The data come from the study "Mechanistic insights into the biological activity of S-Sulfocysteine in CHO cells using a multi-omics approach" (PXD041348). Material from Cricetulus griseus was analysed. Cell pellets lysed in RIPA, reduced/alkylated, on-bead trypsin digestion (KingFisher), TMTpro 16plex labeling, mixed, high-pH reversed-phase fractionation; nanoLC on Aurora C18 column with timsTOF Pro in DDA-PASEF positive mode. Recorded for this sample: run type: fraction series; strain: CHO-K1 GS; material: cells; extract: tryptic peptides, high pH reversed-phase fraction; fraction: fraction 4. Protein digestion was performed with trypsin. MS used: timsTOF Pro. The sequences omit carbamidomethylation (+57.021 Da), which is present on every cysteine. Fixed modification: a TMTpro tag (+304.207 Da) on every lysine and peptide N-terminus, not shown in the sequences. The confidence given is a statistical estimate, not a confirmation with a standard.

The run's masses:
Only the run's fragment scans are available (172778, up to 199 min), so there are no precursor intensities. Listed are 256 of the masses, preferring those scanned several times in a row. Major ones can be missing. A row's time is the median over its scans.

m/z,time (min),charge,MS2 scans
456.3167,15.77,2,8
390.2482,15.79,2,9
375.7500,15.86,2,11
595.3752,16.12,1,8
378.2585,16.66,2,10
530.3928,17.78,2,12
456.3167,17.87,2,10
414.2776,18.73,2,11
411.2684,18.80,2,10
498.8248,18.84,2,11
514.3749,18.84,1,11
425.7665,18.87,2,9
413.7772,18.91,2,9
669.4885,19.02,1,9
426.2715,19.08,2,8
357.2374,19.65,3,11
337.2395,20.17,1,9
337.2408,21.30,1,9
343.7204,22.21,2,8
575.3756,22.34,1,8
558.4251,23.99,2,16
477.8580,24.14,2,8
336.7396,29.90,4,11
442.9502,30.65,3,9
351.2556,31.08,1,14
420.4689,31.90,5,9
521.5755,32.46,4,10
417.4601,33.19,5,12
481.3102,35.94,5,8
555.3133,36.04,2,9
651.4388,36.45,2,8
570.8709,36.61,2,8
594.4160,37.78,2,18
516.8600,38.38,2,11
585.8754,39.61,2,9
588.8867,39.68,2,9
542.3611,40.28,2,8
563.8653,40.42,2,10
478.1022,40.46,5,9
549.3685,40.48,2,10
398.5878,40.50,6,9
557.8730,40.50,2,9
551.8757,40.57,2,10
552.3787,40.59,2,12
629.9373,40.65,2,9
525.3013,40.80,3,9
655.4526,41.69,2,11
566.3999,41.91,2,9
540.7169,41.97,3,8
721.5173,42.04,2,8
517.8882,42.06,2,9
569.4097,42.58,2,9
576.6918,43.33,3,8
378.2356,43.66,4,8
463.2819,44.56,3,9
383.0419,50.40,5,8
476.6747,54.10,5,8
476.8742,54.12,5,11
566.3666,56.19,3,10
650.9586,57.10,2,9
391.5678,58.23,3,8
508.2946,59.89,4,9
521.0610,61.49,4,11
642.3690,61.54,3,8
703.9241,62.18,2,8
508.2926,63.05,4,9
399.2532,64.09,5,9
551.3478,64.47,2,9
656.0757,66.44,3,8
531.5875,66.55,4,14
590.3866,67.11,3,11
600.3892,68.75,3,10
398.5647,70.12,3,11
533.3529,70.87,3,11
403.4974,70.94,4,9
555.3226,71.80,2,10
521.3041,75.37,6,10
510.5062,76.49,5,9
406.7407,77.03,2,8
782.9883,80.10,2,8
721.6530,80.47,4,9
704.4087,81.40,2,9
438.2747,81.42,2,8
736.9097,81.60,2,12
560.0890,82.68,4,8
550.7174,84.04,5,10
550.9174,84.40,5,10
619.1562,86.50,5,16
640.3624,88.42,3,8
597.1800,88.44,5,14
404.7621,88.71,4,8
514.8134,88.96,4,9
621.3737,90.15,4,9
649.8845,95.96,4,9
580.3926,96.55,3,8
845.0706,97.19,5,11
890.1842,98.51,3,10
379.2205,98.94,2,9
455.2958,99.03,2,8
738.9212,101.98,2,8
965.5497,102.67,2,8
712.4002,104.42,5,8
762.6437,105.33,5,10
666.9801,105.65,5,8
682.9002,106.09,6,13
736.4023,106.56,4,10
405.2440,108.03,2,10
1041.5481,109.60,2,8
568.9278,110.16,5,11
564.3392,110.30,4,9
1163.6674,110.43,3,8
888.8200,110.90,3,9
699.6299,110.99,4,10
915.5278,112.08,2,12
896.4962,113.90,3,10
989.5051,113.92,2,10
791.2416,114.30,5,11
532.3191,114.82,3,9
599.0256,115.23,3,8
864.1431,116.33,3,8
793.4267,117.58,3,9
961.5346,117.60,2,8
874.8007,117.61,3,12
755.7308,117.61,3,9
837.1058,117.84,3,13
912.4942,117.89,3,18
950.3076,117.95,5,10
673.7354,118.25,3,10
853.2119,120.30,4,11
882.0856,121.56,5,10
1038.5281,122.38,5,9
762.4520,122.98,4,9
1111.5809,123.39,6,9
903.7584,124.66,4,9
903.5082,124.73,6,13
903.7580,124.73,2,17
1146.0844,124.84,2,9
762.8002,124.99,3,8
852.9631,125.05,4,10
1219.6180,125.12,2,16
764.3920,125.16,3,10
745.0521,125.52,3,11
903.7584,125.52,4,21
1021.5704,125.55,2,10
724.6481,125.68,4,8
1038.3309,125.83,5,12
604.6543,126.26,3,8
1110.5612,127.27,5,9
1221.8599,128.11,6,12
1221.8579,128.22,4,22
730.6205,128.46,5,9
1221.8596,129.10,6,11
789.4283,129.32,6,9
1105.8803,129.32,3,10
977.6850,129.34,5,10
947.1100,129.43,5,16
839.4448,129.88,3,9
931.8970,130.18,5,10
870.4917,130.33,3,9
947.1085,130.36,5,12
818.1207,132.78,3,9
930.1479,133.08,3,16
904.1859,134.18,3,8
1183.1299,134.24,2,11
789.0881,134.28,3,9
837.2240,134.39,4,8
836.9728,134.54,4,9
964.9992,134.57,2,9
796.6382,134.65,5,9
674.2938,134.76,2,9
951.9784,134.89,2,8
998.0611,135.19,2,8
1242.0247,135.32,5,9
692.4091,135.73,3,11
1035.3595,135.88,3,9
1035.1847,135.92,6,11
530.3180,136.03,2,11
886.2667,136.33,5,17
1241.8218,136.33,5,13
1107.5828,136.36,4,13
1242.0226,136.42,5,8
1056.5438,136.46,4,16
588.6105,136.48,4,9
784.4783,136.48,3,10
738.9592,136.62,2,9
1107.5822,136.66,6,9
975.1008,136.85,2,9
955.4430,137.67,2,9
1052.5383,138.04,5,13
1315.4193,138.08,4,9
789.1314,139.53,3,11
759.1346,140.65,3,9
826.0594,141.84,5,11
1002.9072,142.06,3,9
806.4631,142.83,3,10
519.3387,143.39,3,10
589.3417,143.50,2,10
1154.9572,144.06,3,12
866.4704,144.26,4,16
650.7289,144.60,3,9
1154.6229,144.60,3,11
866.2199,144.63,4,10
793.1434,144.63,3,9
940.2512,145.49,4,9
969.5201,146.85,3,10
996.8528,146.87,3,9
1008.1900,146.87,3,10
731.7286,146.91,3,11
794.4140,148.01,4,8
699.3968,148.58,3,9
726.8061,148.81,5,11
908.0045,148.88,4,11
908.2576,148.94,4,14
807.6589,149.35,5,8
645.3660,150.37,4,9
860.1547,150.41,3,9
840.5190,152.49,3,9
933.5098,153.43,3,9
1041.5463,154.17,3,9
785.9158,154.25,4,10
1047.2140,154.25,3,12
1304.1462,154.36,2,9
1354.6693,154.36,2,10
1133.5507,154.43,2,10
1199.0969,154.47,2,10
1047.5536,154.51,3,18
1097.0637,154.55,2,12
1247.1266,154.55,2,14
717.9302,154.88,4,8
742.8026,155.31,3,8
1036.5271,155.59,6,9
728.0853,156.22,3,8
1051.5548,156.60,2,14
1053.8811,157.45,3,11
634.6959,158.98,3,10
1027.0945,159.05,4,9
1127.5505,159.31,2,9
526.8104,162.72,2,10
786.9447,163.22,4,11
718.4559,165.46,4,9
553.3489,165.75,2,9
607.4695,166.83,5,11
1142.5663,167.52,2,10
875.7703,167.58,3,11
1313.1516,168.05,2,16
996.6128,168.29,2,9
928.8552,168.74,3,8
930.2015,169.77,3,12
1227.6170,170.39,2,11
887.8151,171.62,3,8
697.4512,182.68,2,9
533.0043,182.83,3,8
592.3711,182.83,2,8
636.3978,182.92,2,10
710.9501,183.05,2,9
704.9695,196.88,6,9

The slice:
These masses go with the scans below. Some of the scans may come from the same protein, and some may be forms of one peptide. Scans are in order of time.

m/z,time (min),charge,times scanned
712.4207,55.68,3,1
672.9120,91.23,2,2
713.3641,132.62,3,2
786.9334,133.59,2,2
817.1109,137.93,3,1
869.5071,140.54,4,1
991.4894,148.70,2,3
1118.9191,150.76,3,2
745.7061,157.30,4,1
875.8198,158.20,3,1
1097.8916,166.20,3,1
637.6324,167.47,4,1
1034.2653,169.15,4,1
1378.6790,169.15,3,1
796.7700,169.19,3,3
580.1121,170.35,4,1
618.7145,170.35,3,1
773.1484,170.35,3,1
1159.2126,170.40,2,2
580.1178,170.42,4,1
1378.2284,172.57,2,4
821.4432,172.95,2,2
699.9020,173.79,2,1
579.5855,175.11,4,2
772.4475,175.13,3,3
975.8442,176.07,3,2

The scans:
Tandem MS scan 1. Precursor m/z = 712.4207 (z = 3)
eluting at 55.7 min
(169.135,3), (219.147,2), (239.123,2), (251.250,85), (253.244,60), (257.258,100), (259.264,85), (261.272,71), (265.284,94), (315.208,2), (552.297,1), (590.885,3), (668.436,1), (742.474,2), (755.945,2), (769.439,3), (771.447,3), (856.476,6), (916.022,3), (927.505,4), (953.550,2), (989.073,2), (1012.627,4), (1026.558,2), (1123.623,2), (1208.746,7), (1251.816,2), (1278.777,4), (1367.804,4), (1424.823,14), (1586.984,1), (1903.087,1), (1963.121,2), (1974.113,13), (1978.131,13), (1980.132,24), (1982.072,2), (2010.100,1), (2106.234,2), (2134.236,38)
Hits:
- SKTSPVASGSSSK, 0.90
Ions assigned: 1208.746 b6 | 856.476 y6 | 1012.627 b4 | 927.505 y7 | 769.439 y5 | 1123.623 y9 | 755.945 b10 2+ | 1026.558 y8

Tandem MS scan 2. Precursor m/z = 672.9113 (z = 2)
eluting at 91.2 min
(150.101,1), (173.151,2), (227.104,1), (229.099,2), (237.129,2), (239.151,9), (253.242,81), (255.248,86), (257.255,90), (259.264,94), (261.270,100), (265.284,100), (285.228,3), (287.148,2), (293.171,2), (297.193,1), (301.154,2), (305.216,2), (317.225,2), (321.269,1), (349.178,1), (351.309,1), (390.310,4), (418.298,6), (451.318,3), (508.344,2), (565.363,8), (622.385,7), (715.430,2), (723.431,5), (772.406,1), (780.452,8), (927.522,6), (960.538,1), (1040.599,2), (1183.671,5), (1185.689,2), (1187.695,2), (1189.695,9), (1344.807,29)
Hits:
- LFGTGGGK, 0.90
Ions assigned: 1344.807 parent | 780.452 b5 | 565.363 b2 | 622.385 b3 | 418.298 b1 | 927.522 y7 | 723.431 b4 | 451.318 y1 | 508.344 y2

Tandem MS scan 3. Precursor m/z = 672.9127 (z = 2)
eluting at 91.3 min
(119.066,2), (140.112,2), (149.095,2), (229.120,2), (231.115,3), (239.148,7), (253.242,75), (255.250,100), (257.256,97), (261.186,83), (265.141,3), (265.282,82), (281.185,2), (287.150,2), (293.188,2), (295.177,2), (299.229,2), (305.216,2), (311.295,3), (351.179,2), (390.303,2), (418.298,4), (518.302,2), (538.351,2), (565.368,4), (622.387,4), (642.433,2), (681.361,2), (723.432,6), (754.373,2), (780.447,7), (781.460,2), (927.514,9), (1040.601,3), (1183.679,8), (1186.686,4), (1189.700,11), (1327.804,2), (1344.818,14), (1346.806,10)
The same precursor as scan 2 and at about the same time. Shared peaks include that scan's b1, b2, b3, b4, b5 and y7.
Hits:
- LFGTGGGK, 0.90
Ions assigned: 927.514 y7 | 780.447 b5 | 723.432 b4 | 418.298 b1 | 565.368 b2 | 622.387 b3 | 305.216 cleaved tag | 390.303 a1

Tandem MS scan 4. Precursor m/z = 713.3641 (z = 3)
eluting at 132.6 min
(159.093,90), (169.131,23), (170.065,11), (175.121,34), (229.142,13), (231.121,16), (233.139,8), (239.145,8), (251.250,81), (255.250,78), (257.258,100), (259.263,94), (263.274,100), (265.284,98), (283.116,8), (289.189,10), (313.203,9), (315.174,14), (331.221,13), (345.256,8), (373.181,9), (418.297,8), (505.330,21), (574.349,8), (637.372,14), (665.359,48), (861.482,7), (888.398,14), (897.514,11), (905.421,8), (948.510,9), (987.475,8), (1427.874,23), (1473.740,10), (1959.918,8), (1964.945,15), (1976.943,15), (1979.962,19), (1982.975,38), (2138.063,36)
Hits:
- SLCPVSWVSAWDDRR, 0.99
Ions assigned: 159.093 immonium W | 665.359 b3 | 2138.063 parent | 175.121 y1 | 505.330 b2 | 637.372 a3 | 888.398 y7-NH3 | 331.221 y2 | 1473.740 y12 | 948.510 b6 | 905.421 y7 | 987.475 y8-NH3 | 861.482 b5

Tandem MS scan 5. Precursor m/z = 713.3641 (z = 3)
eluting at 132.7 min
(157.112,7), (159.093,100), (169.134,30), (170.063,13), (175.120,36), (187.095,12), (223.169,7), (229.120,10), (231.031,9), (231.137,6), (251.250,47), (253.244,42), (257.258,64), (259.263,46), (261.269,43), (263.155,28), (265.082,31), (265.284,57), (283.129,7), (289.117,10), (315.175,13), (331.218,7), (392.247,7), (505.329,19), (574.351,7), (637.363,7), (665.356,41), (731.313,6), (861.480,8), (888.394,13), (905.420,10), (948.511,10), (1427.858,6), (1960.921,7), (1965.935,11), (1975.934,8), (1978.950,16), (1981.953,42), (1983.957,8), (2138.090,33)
Same precursor as scan 4 and at about the same time. Recurring here: scan 4's b2, b3, b5, b6, y1, y2 and y7.
Hits:
- SLCPVSWVSAWDDRR, 0.99
Ions assigned: 159.093 immonium W | 665.356 b3 | 175.120 y1 | 505.329 b2 | 888.394 y7-NH3 | 948.511 b6 | 905.420 y7 | 861.480 b5 | 637.363 a3 | 331.218 y2 | 392.247 b1

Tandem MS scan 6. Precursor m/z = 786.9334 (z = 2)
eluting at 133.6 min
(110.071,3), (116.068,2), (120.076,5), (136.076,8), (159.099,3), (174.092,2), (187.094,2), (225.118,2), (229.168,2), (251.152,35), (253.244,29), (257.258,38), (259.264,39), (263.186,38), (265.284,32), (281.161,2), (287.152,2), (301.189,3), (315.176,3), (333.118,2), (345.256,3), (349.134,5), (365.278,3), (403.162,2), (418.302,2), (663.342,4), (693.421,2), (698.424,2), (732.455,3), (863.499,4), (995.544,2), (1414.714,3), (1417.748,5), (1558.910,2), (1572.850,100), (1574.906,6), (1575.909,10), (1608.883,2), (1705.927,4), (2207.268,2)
Hits:
- LLSNMMLQYR, 0.90
Ions assigned: 1572.850 parent | 136.076 immonium Y | 863.499 b5 | 732.455 b4 | 418.302 b1

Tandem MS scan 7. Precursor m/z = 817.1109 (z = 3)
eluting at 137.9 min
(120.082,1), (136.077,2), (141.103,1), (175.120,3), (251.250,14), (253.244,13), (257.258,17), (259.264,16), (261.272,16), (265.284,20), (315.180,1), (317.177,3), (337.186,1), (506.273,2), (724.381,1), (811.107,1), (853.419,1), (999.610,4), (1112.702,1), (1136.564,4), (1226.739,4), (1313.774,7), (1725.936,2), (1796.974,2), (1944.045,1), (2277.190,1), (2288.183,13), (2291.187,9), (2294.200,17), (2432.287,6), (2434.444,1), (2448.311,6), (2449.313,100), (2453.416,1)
Hits:
- KFDLNSPWEAFPAYR, 0.90
Ions assigned: 2449.313 parent | 1313.774 b6 | 1226.739 b5 | 999.610 b3 | 1136.564 y9 | 175.120 y1 | 1796.974 b10 | 1725.936 b9 | 136.077 immonium Y | 506.273 y4 | 724.381 y6 | 120.082 immonium F | 853.419 y7 | 811.107 parent-H2O 3+ | 1944.045 b11 | 1112.702 b4

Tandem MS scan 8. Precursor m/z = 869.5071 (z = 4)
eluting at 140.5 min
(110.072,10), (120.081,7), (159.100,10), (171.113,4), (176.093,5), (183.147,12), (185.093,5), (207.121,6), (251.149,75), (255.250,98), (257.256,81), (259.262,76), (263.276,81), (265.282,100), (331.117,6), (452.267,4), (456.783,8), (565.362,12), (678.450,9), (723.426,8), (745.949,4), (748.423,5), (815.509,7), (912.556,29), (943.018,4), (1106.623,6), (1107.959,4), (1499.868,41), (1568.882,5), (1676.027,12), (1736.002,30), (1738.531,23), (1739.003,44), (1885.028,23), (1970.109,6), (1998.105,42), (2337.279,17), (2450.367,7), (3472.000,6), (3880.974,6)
Hits:
- QGSFTIEKPSSNIPIELIPHINK, 0.90
Ions assigned: 1998.105 b13 | 1499.868 b8 | 912.556 y5 | 1885.028 b12 | 2337.279 b16 | 565.362 y2 | 110.072 immonium H | 678.450 y3 | 456.783 y5 2+ | 2450.367 b17 | 120.081 immonium F | 815.509 y4 | 1970.109 a13 | 943.018 b12 2+

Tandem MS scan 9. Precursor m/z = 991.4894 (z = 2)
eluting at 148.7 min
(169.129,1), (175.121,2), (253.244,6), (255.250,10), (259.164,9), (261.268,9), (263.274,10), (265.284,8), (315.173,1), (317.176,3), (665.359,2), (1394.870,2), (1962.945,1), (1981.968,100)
Hits:
- SLCPVSWVSAWDDR, 0.60
Ions assigned: 1981.968 parent | 175.121 y1 | 665.359 b3

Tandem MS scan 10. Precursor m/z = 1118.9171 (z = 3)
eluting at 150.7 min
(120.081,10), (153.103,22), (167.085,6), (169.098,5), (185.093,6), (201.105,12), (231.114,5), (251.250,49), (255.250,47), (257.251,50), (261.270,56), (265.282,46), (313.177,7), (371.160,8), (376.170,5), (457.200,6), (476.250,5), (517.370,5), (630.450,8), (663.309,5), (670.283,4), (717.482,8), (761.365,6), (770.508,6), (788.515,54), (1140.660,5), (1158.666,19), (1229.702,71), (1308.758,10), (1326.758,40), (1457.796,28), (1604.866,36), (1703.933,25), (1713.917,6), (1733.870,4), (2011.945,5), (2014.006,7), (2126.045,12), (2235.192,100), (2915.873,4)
Hits: no confident match

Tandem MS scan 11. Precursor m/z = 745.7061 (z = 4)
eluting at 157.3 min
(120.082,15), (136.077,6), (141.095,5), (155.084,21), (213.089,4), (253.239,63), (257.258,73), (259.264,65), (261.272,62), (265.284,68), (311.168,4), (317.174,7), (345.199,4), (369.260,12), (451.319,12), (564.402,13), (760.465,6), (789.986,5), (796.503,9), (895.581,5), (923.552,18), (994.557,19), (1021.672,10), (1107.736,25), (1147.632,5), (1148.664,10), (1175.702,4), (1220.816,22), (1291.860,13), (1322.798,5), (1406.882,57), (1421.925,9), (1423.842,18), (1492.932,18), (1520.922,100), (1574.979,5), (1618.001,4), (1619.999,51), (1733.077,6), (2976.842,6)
Hits:
- KGTVLLADNVIVPGAPDFLK, 0.99
Ions assigned: 1520.922 b9 | 1406.882 b8 | 1619.999 b10 | 1107.736 b5 | 1220.816 b6 | 923.552 y5 | 1492.932 a9 | 120.082 immonium F | 564.402 y2 | 1291.860 b7 | 369.260 b1 2+ | 451.319 y1 | 1148.664 y8 | 1733.077 b11 | 895.581 b3

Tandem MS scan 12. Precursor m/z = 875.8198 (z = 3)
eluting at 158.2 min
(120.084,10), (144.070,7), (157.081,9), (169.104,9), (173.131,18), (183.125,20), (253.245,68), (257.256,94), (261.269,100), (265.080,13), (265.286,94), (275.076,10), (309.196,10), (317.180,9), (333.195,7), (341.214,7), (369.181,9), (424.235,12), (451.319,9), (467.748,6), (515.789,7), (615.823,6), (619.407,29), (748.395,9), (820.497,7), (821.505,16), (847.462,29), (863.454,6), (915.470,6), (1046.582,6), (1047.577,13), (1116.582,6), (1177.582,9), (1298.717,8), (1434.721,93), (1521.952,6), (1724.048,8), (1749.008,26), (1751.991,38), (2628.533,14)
Hits:
- ANNSGVSLCNLISAVTTPAK, 0.90
Ions assigned: 1434.721 b11 | 847.462 b6 | 619.407 y3 | 821.505 y5 | 1047.577 b8 | 451.319 y1 | 748.395 b5 | 1116.582 y19-H2O 2+

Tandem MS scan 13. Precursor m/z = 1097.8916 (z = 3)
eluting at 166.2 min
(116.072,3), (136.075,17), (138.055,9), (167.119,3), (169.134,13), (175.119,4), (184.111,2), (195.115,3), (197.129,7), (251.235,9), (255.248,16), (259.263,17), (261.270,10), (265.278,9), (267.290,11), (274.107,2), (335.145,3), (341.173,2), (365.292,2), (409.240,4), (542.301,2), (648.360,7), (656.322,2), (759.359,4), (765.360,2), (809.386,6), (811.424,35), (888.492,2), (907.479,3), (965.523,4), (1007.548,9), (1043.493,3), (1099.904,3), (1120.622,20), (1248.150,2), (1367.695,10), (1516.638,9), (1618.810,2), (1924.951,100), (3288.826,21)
Hits:
- GNTAYPVISCPPITPDWGAQDVWSSLR, 0.90
Ions assigned: 1924.951 y17 | 811.424 b5 | 1120.622 b8 | 136.075 immonium Y | 169.134 internal-PV-CO | 1367.695 b10 | 1007.548 b7 | 197.129 internal-PV | 648.360 b4 | 809.386 y14 2+ | 175.119 y1

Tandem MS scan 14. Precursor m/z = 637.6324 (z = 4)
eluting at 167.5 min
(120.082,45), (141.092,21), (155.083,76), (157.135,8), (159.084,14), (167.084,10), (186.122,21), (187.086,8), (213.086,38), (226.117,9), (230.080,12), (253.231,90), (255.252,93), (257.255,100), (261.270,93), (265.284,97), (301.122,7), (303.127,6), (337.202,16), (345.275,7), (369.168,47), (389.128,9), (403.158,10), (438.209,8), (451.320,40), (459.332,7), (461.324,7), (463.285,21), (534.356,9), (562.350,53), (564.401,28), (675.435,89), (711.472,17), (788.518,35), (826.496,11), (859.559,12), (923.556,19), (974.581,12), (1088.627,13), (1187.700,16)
Relative to scan 11, the neutral mass is about 432.29 Da lighter. Recurring here: scan 11's y1, y2 and y5. Moved by the same mass: scan 11's b3 to 463.285 (b2 here), b5 to 675.435 (b4 here), b6 to 788.518 (b5 here), b7 to 859.559 (b6 here), b8 to 974.581 (b7 here).
Hits:
- GTVLLADNVIVPGAPDFLK, 0.99
Ions assigned: 675.435 b4 | 562.350 b3 | 120.082 immonium F | 451.320 y1 | 788.518 b5 | 564.401 y2 | 463.285 b2 | 923.556 y5 | 711.472 y3 | 1187.700 b9 | 1088.627 b8 | 859.559 b6 | 974.581 b7 | 826.496 y4 | 226.117 internal-PGA | 534.356 a3

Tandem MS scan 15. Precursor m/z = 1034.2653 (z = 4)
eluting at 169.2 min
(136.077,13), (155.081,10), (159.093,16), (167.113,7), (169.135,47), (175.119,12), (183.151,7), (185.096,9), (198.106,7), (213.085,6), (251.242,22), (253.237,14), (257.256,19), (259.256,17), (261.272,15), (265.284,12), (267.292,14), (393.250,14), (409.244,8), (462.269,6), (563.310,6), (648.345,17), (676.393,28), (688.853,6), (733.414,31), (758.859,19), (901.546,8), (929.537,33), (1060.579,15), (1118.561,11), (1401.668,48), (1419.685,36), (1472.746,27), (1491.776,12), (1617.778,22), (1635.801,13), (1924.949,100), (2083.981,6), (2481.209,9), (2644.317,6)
Hits:
- SNGLGPVMSGNTAYPVISCPPITPDWGAQDVWSSLR, 0.90
Ions assigned: 1924.949 y17 | 1401.668 y12-H2O | 1419.685 y12 | 929.537 b7 | 733.414 b5 | 676.393 b4 | 1472.746 b13-H2O | 1617.778 y14 | 758.859 y13 2+ | 648.345 y5 | 159.093 immonium W | 1060.579 b8 | 136.077 immonium Y | 1635.801 b14-H2O | 175.119 y1 | 1118.561 y10 | 155.081 internal-GP | 2481.209 y22 | 409.244 internal-PPIT | 901.546 a7 | 462.269 y4 | 2644.317 y23 | 213.085 internal-PD | 563.310 b3

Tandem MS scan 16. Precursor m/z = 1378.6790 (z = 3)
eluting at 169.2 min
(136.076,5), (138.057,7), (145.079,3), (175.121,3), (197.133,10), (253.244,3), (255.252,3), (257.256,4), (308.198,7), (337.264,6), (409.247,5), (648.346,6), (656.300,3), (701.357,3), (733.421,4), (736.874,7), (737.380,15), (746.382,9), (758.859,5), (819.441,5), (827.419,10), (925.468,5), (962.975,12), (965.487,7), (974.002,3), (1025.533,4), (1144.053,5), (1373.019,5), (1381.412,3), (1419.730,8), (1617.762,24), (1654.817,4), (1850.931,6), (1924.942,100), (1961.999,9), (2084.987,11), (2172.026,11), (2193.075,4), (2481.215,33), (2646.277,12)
The same neutral mass as scan 15, at another charge and at about the same time. The peaks in common include scan 15's b5, y1, y5, y13 2+, y14, y17 and y22.
Hits:
- SNGLGPVMSGNTAYPVISCPPITPDWGAQDVWSSLR, 0.90
Ions assigned: 1924.942 y17 | 2481.215 y22 | 1617.762 y14 | 962.975 y17 2+ | 2172.026 y19 | 2084.987 y18 | 1419.730 b12 | 308.198 internal-PPI | 648.346 y5 | 409.247 internal-PPIT | 1373.019 parent-NH3 3+ | 136.076 immonium Y | 758.859 y13 2+ | 2193.075 b19-NH3 | 733.421 b5 | 175.121 y1

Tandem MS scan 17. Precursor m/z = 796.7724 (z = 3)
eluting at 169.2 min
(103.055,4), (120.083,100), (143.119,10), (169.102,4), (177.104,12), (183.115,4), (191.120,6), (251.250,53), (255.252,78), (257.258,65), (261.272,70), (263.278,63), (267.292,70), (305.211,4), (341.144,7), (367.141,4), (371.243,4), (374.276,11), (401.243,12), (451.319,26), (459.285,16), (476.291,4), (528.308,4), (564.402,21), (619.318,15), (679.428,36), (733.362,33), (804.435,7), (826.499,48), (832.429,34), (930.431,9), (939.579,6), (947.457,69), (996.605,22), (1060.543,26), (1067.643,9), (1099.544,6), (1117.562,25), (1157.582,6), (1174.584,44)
Hits:
- PGCNVDLGGFAGLFDLK, 0.90
Ions assigned: 120.083 immonium F | 947.457 b6 | 826.499 y4 | 1174.584 b9 | 679.428 y3 | 832.429 b5 | 733.362 b4 | 1060.543 b7 | 451.319 y1 | 1117.562 b8 | 996.605 y6 | 564.402 y2 | 459.285 b2 | 619.318 b3 | 374.276 a1 | 930.431 b6-NH3 | 1067.643 y7 | 804.435 a5 | 939.579 y5 | 1099.544 b8-H2O

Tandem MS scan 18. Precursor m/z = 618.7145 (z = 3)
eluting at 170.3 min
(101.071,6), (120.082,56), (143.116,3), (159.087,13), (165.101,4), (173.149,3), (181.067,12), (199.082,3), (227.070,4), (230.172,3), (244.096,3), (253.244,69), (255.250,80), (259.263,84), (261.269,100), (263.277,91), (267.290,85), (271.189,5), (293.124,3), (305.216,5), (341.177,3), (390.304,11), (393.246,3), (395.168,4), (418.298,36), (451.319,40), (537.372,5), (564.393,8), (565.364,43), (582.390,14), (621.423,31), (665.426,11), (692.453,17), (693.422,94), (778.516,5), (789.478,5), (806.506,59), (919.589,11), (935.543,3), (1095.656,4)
Hits:
- IFQLLQDAGIK, 0.99
Ions assigned: 693.422 b3 | 806.506 b4 | 120.082 immonium F | 565.364 b2 | 451.319 y1 | 418.298 b1 | 621.423 y3 | 692.453 y4 | 919.589 b5 | 390.304 a1 | 665.426 a3 | 101.071 immonium Q | 778.516 a4 | 789.478 b4-NH3 | 537.372 a2 | 935.543 y6

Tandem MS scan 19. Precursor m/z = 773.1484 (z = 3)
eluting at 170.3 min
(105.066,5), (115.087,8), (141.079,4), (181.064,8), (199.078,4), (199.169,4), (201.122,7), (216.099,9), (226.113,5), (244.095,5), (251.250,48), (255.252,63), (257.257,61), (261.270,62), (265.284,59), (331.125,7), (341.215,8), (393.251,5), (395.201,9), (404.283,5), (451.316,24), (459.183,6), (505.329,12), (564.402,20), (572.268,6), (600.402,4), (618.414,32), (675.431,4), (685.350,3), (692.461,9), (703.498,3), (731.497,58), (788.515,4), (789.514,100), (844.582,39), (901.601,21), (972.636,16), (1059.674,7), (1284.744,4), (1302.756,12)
Hits:
- VTILLGASQDLIPQLK, 0.99
Ions assigned: 789.514 y4 | 731.497 b4 | 844.582 b5 | 618.414 b3 | 451.316 y1 | 901.601 b6 | 564.402 y2 | 972.636 b7 | 1302.756 b10 | 505.329 b2 | 216.099 internal-SQ | 692.461 y3 | 1059.674 b8 | 331.125 internal-SQD | 404.283 b1 | 600.402 b3-H2O | 1284.744 b10-H2O | 675.431 y3-NH3 | 703.498 a4

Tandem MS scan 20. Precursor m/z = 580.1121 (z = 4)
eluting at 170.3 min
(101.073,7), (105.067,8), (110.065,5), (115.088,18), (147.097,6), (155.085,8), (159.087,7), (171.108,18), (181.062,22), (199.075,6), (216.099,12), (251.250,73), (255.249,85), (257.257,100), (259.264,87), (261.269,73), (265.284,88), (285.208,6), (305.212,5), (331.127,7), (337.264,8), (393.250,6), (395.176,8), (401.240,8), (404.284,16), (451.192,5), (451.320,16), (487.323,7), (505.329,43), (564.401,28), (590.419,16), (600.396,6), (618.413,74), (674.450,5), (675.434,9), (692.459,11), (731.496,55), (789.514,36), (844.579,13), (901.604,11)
Same neutral mass as scan 19, in a different charge state and at about the same time. The peaks in common include scan 19's b3, b4, b5, b6, y1, y2, y3 and y4.
Hits:
- VTILLGASQDLIPQLK, 0.99
Ions assigned: 618.413 b3 | 731.496 b4 | 505.329 b2 | 789.514 y4 | 564.401 y2 | 451.320 y1 | 404.284 b1 | 590.419 a3 | 844.579 b5 | 216.099 internal-GAS | 692.459 y3 | 901.604 b6 | 675.434 y3-NH3 | 487.323 b2-H2O | 600.396 b3-H2O | 305.212 cleaved tag | 674.450 y3-H2O

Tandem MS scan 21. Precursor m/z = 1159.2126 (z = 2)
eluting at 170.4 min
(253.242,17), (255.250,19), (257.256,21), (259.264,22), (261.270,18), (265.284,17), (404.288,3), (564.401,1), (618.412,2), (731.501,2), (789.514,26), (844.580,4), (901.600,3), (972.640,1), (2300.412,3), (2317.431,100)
The same neutral mass as scan 20, in a different charge state and at about the same time. The peaks in common include scan 20's b1, b3, b4, b5, b6, y2 and y4.
Hits:
- VTILLGASQDLIPQLK, 0.99
Ions assigned: 2317.431 parent | 789.514 y4 | 844.580 b5 | 901.600 b6 | 404.288 b1 | 731.501 b4 | 618.412 b3 | 564.401 y2 | 972.640 b7

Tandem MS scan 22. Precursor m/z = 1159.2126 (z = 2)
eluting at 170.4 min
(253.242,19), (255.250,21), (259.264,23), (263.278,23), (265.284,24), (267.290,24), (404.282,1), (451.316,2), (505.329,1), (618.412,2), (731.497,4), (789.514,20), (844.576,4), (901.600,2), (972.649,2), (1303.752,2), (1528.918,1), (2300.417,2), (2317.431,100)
The same precursor as scan 21 and at about the same time. Shared peaks include that scan's b1, b3, b4, b5, b6, b7 and y4.
Hits:
- VTILLGASQDLIPQLK, 0.90
Ions assigned: 2317.431 parent | 789.514 y4 | 731.497 b4 | 844.576 b5 | 901.600 b6 | 972.649 b7 | 451.316 y1 | 618.412 b3 | 404.282 b1 | 505.329 b2 | 1528.918 b12

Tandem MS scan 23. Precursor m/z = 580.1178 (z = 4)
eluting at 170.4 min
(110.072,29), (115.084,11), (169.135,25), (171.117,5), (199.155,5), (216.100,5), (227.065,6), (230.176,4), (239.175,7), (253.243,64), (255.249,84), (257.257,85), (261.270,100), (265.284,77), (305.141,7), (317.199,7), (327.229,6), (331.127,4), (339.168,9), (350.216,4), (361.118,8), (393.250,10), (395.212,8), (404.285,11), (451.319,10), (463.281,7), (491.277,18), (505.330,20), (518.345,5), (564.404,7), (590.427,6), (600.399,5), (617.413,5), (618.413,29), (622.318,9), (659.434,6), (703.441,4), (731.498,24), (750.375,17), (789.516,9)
Same neutral mass as scan 19, at another charge and at about the same time. Shared peaks include scan 19's b1, b2, b3, b4, y1, y2 and y4.
Hits:
- VTILLGASQDLIPQLK, 0.90
Ions assigned: 618.413 b3 | 731.498 b4 | 505.330 b2 | 404.285 b1 | 451.319 y1 | 789.516 y4 | 564.404 y2 | 600.399 b3-H2O

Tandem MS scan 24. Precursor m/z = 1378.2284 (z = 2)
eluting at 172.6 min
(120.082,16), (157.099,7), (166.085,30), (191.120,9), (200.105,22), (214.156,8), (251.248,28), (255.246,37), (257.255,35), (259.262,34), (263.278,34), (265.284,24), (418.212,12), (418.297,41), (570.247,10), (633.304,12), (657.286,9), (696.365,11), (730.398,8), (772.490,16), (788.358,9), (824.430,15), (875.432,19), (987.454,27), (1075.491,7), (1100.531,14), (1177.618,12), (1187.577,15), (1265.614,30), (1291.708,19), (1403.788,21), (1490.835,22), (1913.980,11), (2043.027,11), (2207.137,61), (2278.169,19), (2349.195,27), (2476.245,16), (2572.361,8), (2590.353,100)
Hits:
- LPSGLGCSTILSPEGSAQFAAQIF, 0.90
Ions assigned: 2590.353 b23 | 2207.137 b19 | 418.297 b1 | 1265.614 y12 | 166.085 y1 | 2349.195 b21 | 1490.835 b12 | 200.105 internal-AQ | 1403.788 b11 | 2278.169 b20 | 120.082 immonium F | 772.490 b5 | 824.430 y7 | 1177.618 b9 | 696.365 y6 | 1913.980 b17-H2O | 2043.027 b18-NH3 | 570.247 internal-PEGSAQ | 2572.361 b23-H2O

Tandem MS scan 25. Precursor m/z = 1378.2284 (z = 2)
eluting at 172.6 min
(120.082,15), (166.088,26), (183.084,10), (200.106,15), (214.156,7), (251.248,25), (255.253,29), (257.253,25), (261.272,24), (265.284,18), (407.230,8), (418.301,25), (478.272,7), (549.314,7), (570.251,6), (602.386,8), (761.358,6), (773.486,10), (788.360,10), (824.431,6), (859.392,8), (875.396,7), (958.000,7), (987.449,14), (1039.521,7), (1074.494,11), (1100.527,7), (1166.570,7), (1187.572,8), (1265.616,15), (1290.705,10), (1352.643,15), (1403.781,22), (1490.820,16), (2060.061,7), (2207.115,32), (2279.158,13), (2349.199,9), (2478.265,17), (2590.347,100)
Same precursor as scan 24 and at about the same time. Recurring here: scan 24's b11, b12, b19, b21, b23, y1, y7 and y12.
Hits:
- LPSGLGCSTILSPEGSAQFAAQIF, 0.90
Ions assigned: 2590.347 b23 | 2207.115 b19 | 166.088 y1 | 418.301 b1 | 1403.781 b11 | 1490.820 b12 | 1352.643 y13 | 1265.616 y12 | 120.082 immonium F | 1290.705 b10 | 2349.199 b21 | 602.386 b3 | 407.230 y3 | 2060.061 b18 | 549.314 y5 | 478.272 y4 | 1039.521 y10 | 570.251 internal-PEGSAQ | 824.431 y7

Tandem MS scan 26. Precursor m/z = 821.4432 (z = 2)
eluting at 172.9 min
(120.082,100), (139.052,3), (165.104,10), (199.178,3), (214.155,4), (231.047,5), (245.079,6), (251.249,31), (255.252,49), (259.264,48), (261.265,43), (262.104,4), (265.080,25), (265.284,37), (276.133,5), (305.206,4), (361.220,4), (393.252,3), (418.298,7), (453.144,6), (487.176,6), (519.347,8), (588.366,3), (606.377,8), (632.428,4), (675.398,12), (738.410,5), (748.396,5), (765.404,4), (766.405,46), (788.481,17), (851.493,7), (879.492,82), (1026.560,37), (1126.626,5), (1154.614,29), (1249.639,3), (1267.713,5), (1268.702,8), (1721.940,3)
Hits:
- ITSCIFQLLQD, 0.99
Ions assigned: 120.082 immonium F | 879.492 b5 | 766.405 b4 | 1026.560 b6 | 1154.614 b7 | 519.347 b2 | 606.377 b3 | 851.493 a5 | 418.298 b1 | 245.079 y2-NH3 | 748.396 b4-H2O | 1126.626 a7 | 1267.713 b8 | 738.410 a4 | 276.133 internal-FQ | 262.104 y2 | 588.366 b3-H2O

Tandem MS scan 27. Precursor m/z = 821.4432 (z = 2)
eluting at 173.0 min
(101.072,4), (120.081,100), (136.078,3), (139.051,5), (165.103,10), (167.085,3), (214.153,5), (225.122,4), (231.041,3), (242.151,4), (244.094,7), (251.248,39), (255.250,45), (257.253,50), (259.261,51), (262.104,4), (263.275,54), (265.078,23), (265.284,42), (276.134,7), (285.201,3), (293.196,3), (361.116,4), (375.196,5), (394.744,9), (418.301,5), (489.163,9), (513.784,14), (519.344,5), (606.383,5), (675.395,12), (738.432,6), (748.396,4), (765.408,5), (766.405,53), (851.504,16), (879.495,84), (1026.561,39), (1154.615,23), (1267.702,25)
The same precursor as scan 26 and at about the same time. Shared peaks include that scan's b2, b3, b4, b5, b6, b7, b8 and y2.
Hits:
- ITSCIFQLLQD, 0.99
Ions assigned: 120.081 immonium F | 879.495 b5 | 766.405 b4 | 1026.561 b6 | 1267.702 b8 | 1154.615 b7 | 276.134 internal-FQ | 244.094 y2-H2O | 214.153 internal-QL-CO | 519.344 b2 | 606.383 b3 | 418.301 b1 | 101.072 immonium Q | 262.104 y2 | 242.151 internal-QL | 748.396 b4-H2O

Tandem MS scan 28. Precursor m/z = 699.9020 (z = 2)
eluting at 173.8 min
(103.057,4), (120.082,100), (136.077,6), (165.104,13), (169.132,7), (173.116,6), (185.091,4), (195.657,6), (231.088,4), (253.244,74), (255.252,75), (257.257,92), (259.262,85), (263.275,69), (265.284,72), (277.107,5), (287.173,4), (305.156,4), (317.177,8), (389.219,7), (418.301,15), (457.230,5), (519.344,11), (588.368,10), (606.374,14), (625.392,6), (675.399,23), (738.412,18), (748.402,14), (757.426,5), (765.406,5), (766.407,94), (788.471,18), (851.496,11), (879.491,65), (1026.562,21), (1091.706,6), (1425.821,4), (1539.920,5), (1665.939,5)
Compared with scan 26, this peptide measures about 243.08 Da lighter. Shared peaks include that scan's b1, b2, b3, b4, b5 and b6.
Hits:
- ITSCIFQLL, 0.99
Ions assigned: 120.082 immonium F | 766.407 b4 | 879.491 b5 | 1026.562 b6 | 738.412 a4 | 418.301 b1 | 606.374 b3 | 748.402 b4-H2O | 851.496 a5 | 519.344 b2 | 588.368 b3-H2O | 389.219 internal-IFQ

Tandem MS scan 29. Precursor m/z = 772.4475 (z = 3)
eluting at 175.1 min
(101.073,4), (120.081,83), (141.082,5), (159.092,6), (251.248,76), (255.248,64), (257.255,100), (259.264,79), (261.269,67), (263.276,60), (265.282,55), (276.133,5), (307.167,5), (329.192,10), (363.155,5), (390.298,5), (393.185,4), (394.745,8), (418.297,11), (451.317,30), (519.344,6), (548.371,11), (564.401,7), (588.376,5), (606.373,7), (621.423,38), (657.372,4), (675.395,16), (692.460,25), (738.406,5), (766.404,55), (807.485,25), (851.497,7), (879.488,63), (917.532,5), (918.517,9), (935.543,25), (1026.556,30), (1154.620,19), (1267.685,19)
Against scan 18, the neutral mass is about 461.20 Da heavier. Recurring here: that scan's b1, y1, y3, y4 and y6. Shifted by that mass: scan 18's b2 to 1026.556 (b6 here), b3 to 1154.620 (b7 here).
Hits:
- ITSCIFQLLQDAGIK, 0.99
Ions assigned: 120.081 immonium F | 879.488 b5 | 766.404 b4 | 621.423 y3 | 1026.556 b6 | 451.317 y1 | 935.543 y6 | 807.485 y5 | 692.460 y4 | 1154.620 b7 | 418.297 b1 | 918.517 y6-NH3 | 564.401 y2 | 851.497 a5 | 606.373 b3 | 519.344 b2 | 390.298 a1 | 738.406 a4 | 276.133 internal-FQ | 917.532 y6-H2O

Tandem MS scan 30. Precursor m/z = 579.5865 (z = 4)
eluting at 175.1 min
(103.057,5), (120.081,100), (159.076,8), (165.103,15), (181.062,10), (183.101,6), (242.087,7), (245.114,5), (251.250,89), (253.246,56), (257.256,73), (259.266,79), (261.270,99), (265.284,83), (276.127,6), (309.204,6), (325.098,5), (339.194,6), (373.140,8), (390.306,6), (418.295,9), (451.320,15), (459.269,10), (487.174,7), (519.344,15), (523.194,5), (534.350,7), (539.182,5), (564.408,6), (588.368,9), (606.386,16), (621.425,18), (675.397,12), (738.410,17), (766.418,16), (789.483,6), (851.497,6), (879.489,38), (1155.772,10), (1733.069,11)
Same neutral mass as scan 29, in a different charge state and at about the same time. Recurring here: scan 29's b1, b2, b3, b4, b5, y1, y2 and y3.
Hits:
- ITSCIFQLLQDAGIK, 0.99
Ions assigned: 120.081 immonium F | 879.489 b5 | 621.425 y3 | 738.410 a4 | 766.418 b4 | 606.386 b3 | 519.344 b2 | 451.320 y1 | 459.269 y6-H2O 2+ | 588.368 b3-H2O | 418.295 b1 | 789.483 y5-H2O | 564.408 y2 | 390.306 a1 | 851.497 a5

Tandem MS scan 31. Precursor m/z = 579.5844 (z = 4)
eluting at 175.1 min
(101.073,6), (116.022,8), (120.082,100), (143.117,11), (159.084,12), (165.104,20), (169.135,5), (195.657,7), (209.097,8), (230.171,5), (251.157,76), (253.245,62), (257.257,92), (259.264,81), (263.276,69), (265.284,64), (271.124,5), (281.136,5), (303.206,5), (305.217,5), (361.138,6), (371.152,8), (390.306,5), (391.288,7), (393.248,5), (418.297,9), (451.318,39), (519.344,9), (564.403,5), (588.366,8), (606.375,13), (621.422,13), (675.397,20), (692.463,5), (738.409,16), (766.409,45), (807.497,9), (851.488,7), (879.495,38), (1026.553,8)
The same precursor as scan 30 and at about the same time. The peaks in common include scan 30's b1, b2, b3, b4, b5, y1, y2 and y3.
Hits:
- ITSCIFQLLQDAGIK, 0.99
Ions assigned: 120.082 immonium F | 766.409 b4 | 451.318 y1 | 879.495 b5 | 738.409 a4 | 621.422 y3 | 606.375 b3 | 519.344 b2 | 418.297 b1 | 807.497 y5 | 588.366 b3-H2O | 1026.553 b6 | 390.306 a1 | 564.403 y2 | 692.463 y4

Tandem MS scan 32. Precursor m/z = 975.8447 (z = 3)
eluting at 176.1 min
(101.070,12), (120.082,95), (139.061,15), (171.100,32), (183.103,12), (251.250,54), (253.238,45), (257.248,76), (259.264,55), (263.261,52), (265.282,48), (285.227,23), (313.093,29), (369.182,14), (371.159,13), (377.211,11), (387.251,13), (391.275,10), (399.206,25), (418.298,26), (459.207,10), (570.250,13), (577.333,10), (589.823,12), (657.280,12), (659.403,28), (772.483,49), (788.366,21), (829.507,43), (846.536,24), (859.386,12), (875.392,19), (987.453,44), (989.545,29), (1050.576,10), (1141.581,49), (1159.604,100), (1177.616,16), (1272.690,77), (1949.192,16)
Relative to scan 24, this peptide measures about 170.07 Da heavier. Recurring here: that scan's b1, b5 and b9.
Hits:
- LPSGLGCSTILSPEGSAQFAAQIFGL, 0.90
Ions assigned: 1159.604 b9-H2O | 120.082 immonium F | 1272.690 b10-H2O | 772.483 b5 | 829.507 b6 | 989.545 b7 | 659.403 b4 | 418.298 b1 | 1177.616 b9 | 570.250 internal-PEGSAQ | 101.070 immonium Q | 577.333 y5

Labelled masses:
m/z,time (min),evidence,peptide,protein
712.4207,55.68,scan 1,SKTSPVASGSSSK,Centrosomal protein of 170 kDa (G3H6L8)
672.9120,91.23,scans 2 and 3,LFGTGGGK,Chmp4b
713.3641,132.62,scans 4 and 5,SLCPVSWVSAWDDRR,Cytochrome c oxidase subunit (A0A8C2QIW9)
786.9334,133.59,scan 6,LLSNMMLQYR,Psmb8
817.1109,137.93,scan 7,KFDLNSPWEAFPAYR,Ndufs3
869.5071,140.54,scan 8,QGSFTIEKPSSNIPIELIPHINK,Centrosomal protein of 170 kDa (G3H6L8)
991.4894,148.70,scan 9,SLCPVSWVSAWDDR (uncertain),"Cytochrome c oxidase subunit (A0A8C2QIW9), if the peptide is right"
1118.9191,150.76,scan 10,unassigned,-
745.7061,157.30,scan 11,KGTVLLADNVIVPGAPDFLK,Comt
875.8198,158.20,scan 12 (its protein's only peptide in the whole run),ANNSGVSLCNLISAVTTPAK,Dst (rests on one peptide)
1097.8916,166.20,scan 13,GNTAYPVISCPPITPDWGAQDVWSSLR,Paics
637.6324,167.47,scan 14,GTVLLADNVIVPGAPDFLK,Comt
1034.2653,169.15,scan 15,SNGLGPVMSGNTAYPVISCPPITPDWGAQDVWSSLR,Paics
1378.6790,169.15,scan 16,SNGLGPVMSGNTAYPVISCPPITPDWGAQDVWSSLR,Paics
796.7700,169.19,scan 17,PGCNVDLGGFAGLFDLK,Gart
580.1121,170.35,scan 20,VTILLGASQDLIPQLK,Comt
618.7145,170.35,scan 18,IFQLLQDAGIK,Paics
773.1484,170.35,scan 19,VTILLGASQDLIPQLK,Comt
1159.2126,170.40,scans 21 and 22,VTILLGASQDLIPQLK,Comt
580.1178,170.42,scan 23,VTILLGASQDLIPQLK,Comt
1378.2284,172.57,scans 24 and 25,LPSGLGCSTILSPEGSAQFAAQIF,Paics
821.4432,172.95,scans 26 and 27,ITSCIFQLLQD,Paics
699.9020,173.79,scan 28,ITSCIFQLL,Paics
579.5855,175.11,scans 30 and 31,ITSCIFQLLQDAGIK,Paics
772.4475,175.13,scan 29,ITSCIFQLLQDAGIK,Paics
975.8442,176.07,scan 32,LPSGLGCSTILSPEGSAQFAAQIFGL,Paics

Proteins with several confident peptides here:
- Scans 1 and 8: 2 peptides of Centrosomal protein of 170 kDa (I79_005983, G3H6L8). These scans cover residues 891-913 and 1130-1142 of its 1638 residues.
- Scans 11, 14, 19, 20, 21, 22 and 23: 3 peptides of Catechol O-methyltransferase (Comt, G3HEP7). These scans cover residues 156-171 and 206-225 of its 265 residues.
- Scans 13, 15, 16, 18, 24, 25, 26, 27, 28, 29, 30, 31 and 32: 8 peptides of Bifunctional phosphoribosylaminoimidazole carboxylase/phosphoribosylaminoimidazole succinocarboxamide synthetase (Paics, A0A9J7F414). These scans cover residues 103-117 and 375-436 of its 468 residues.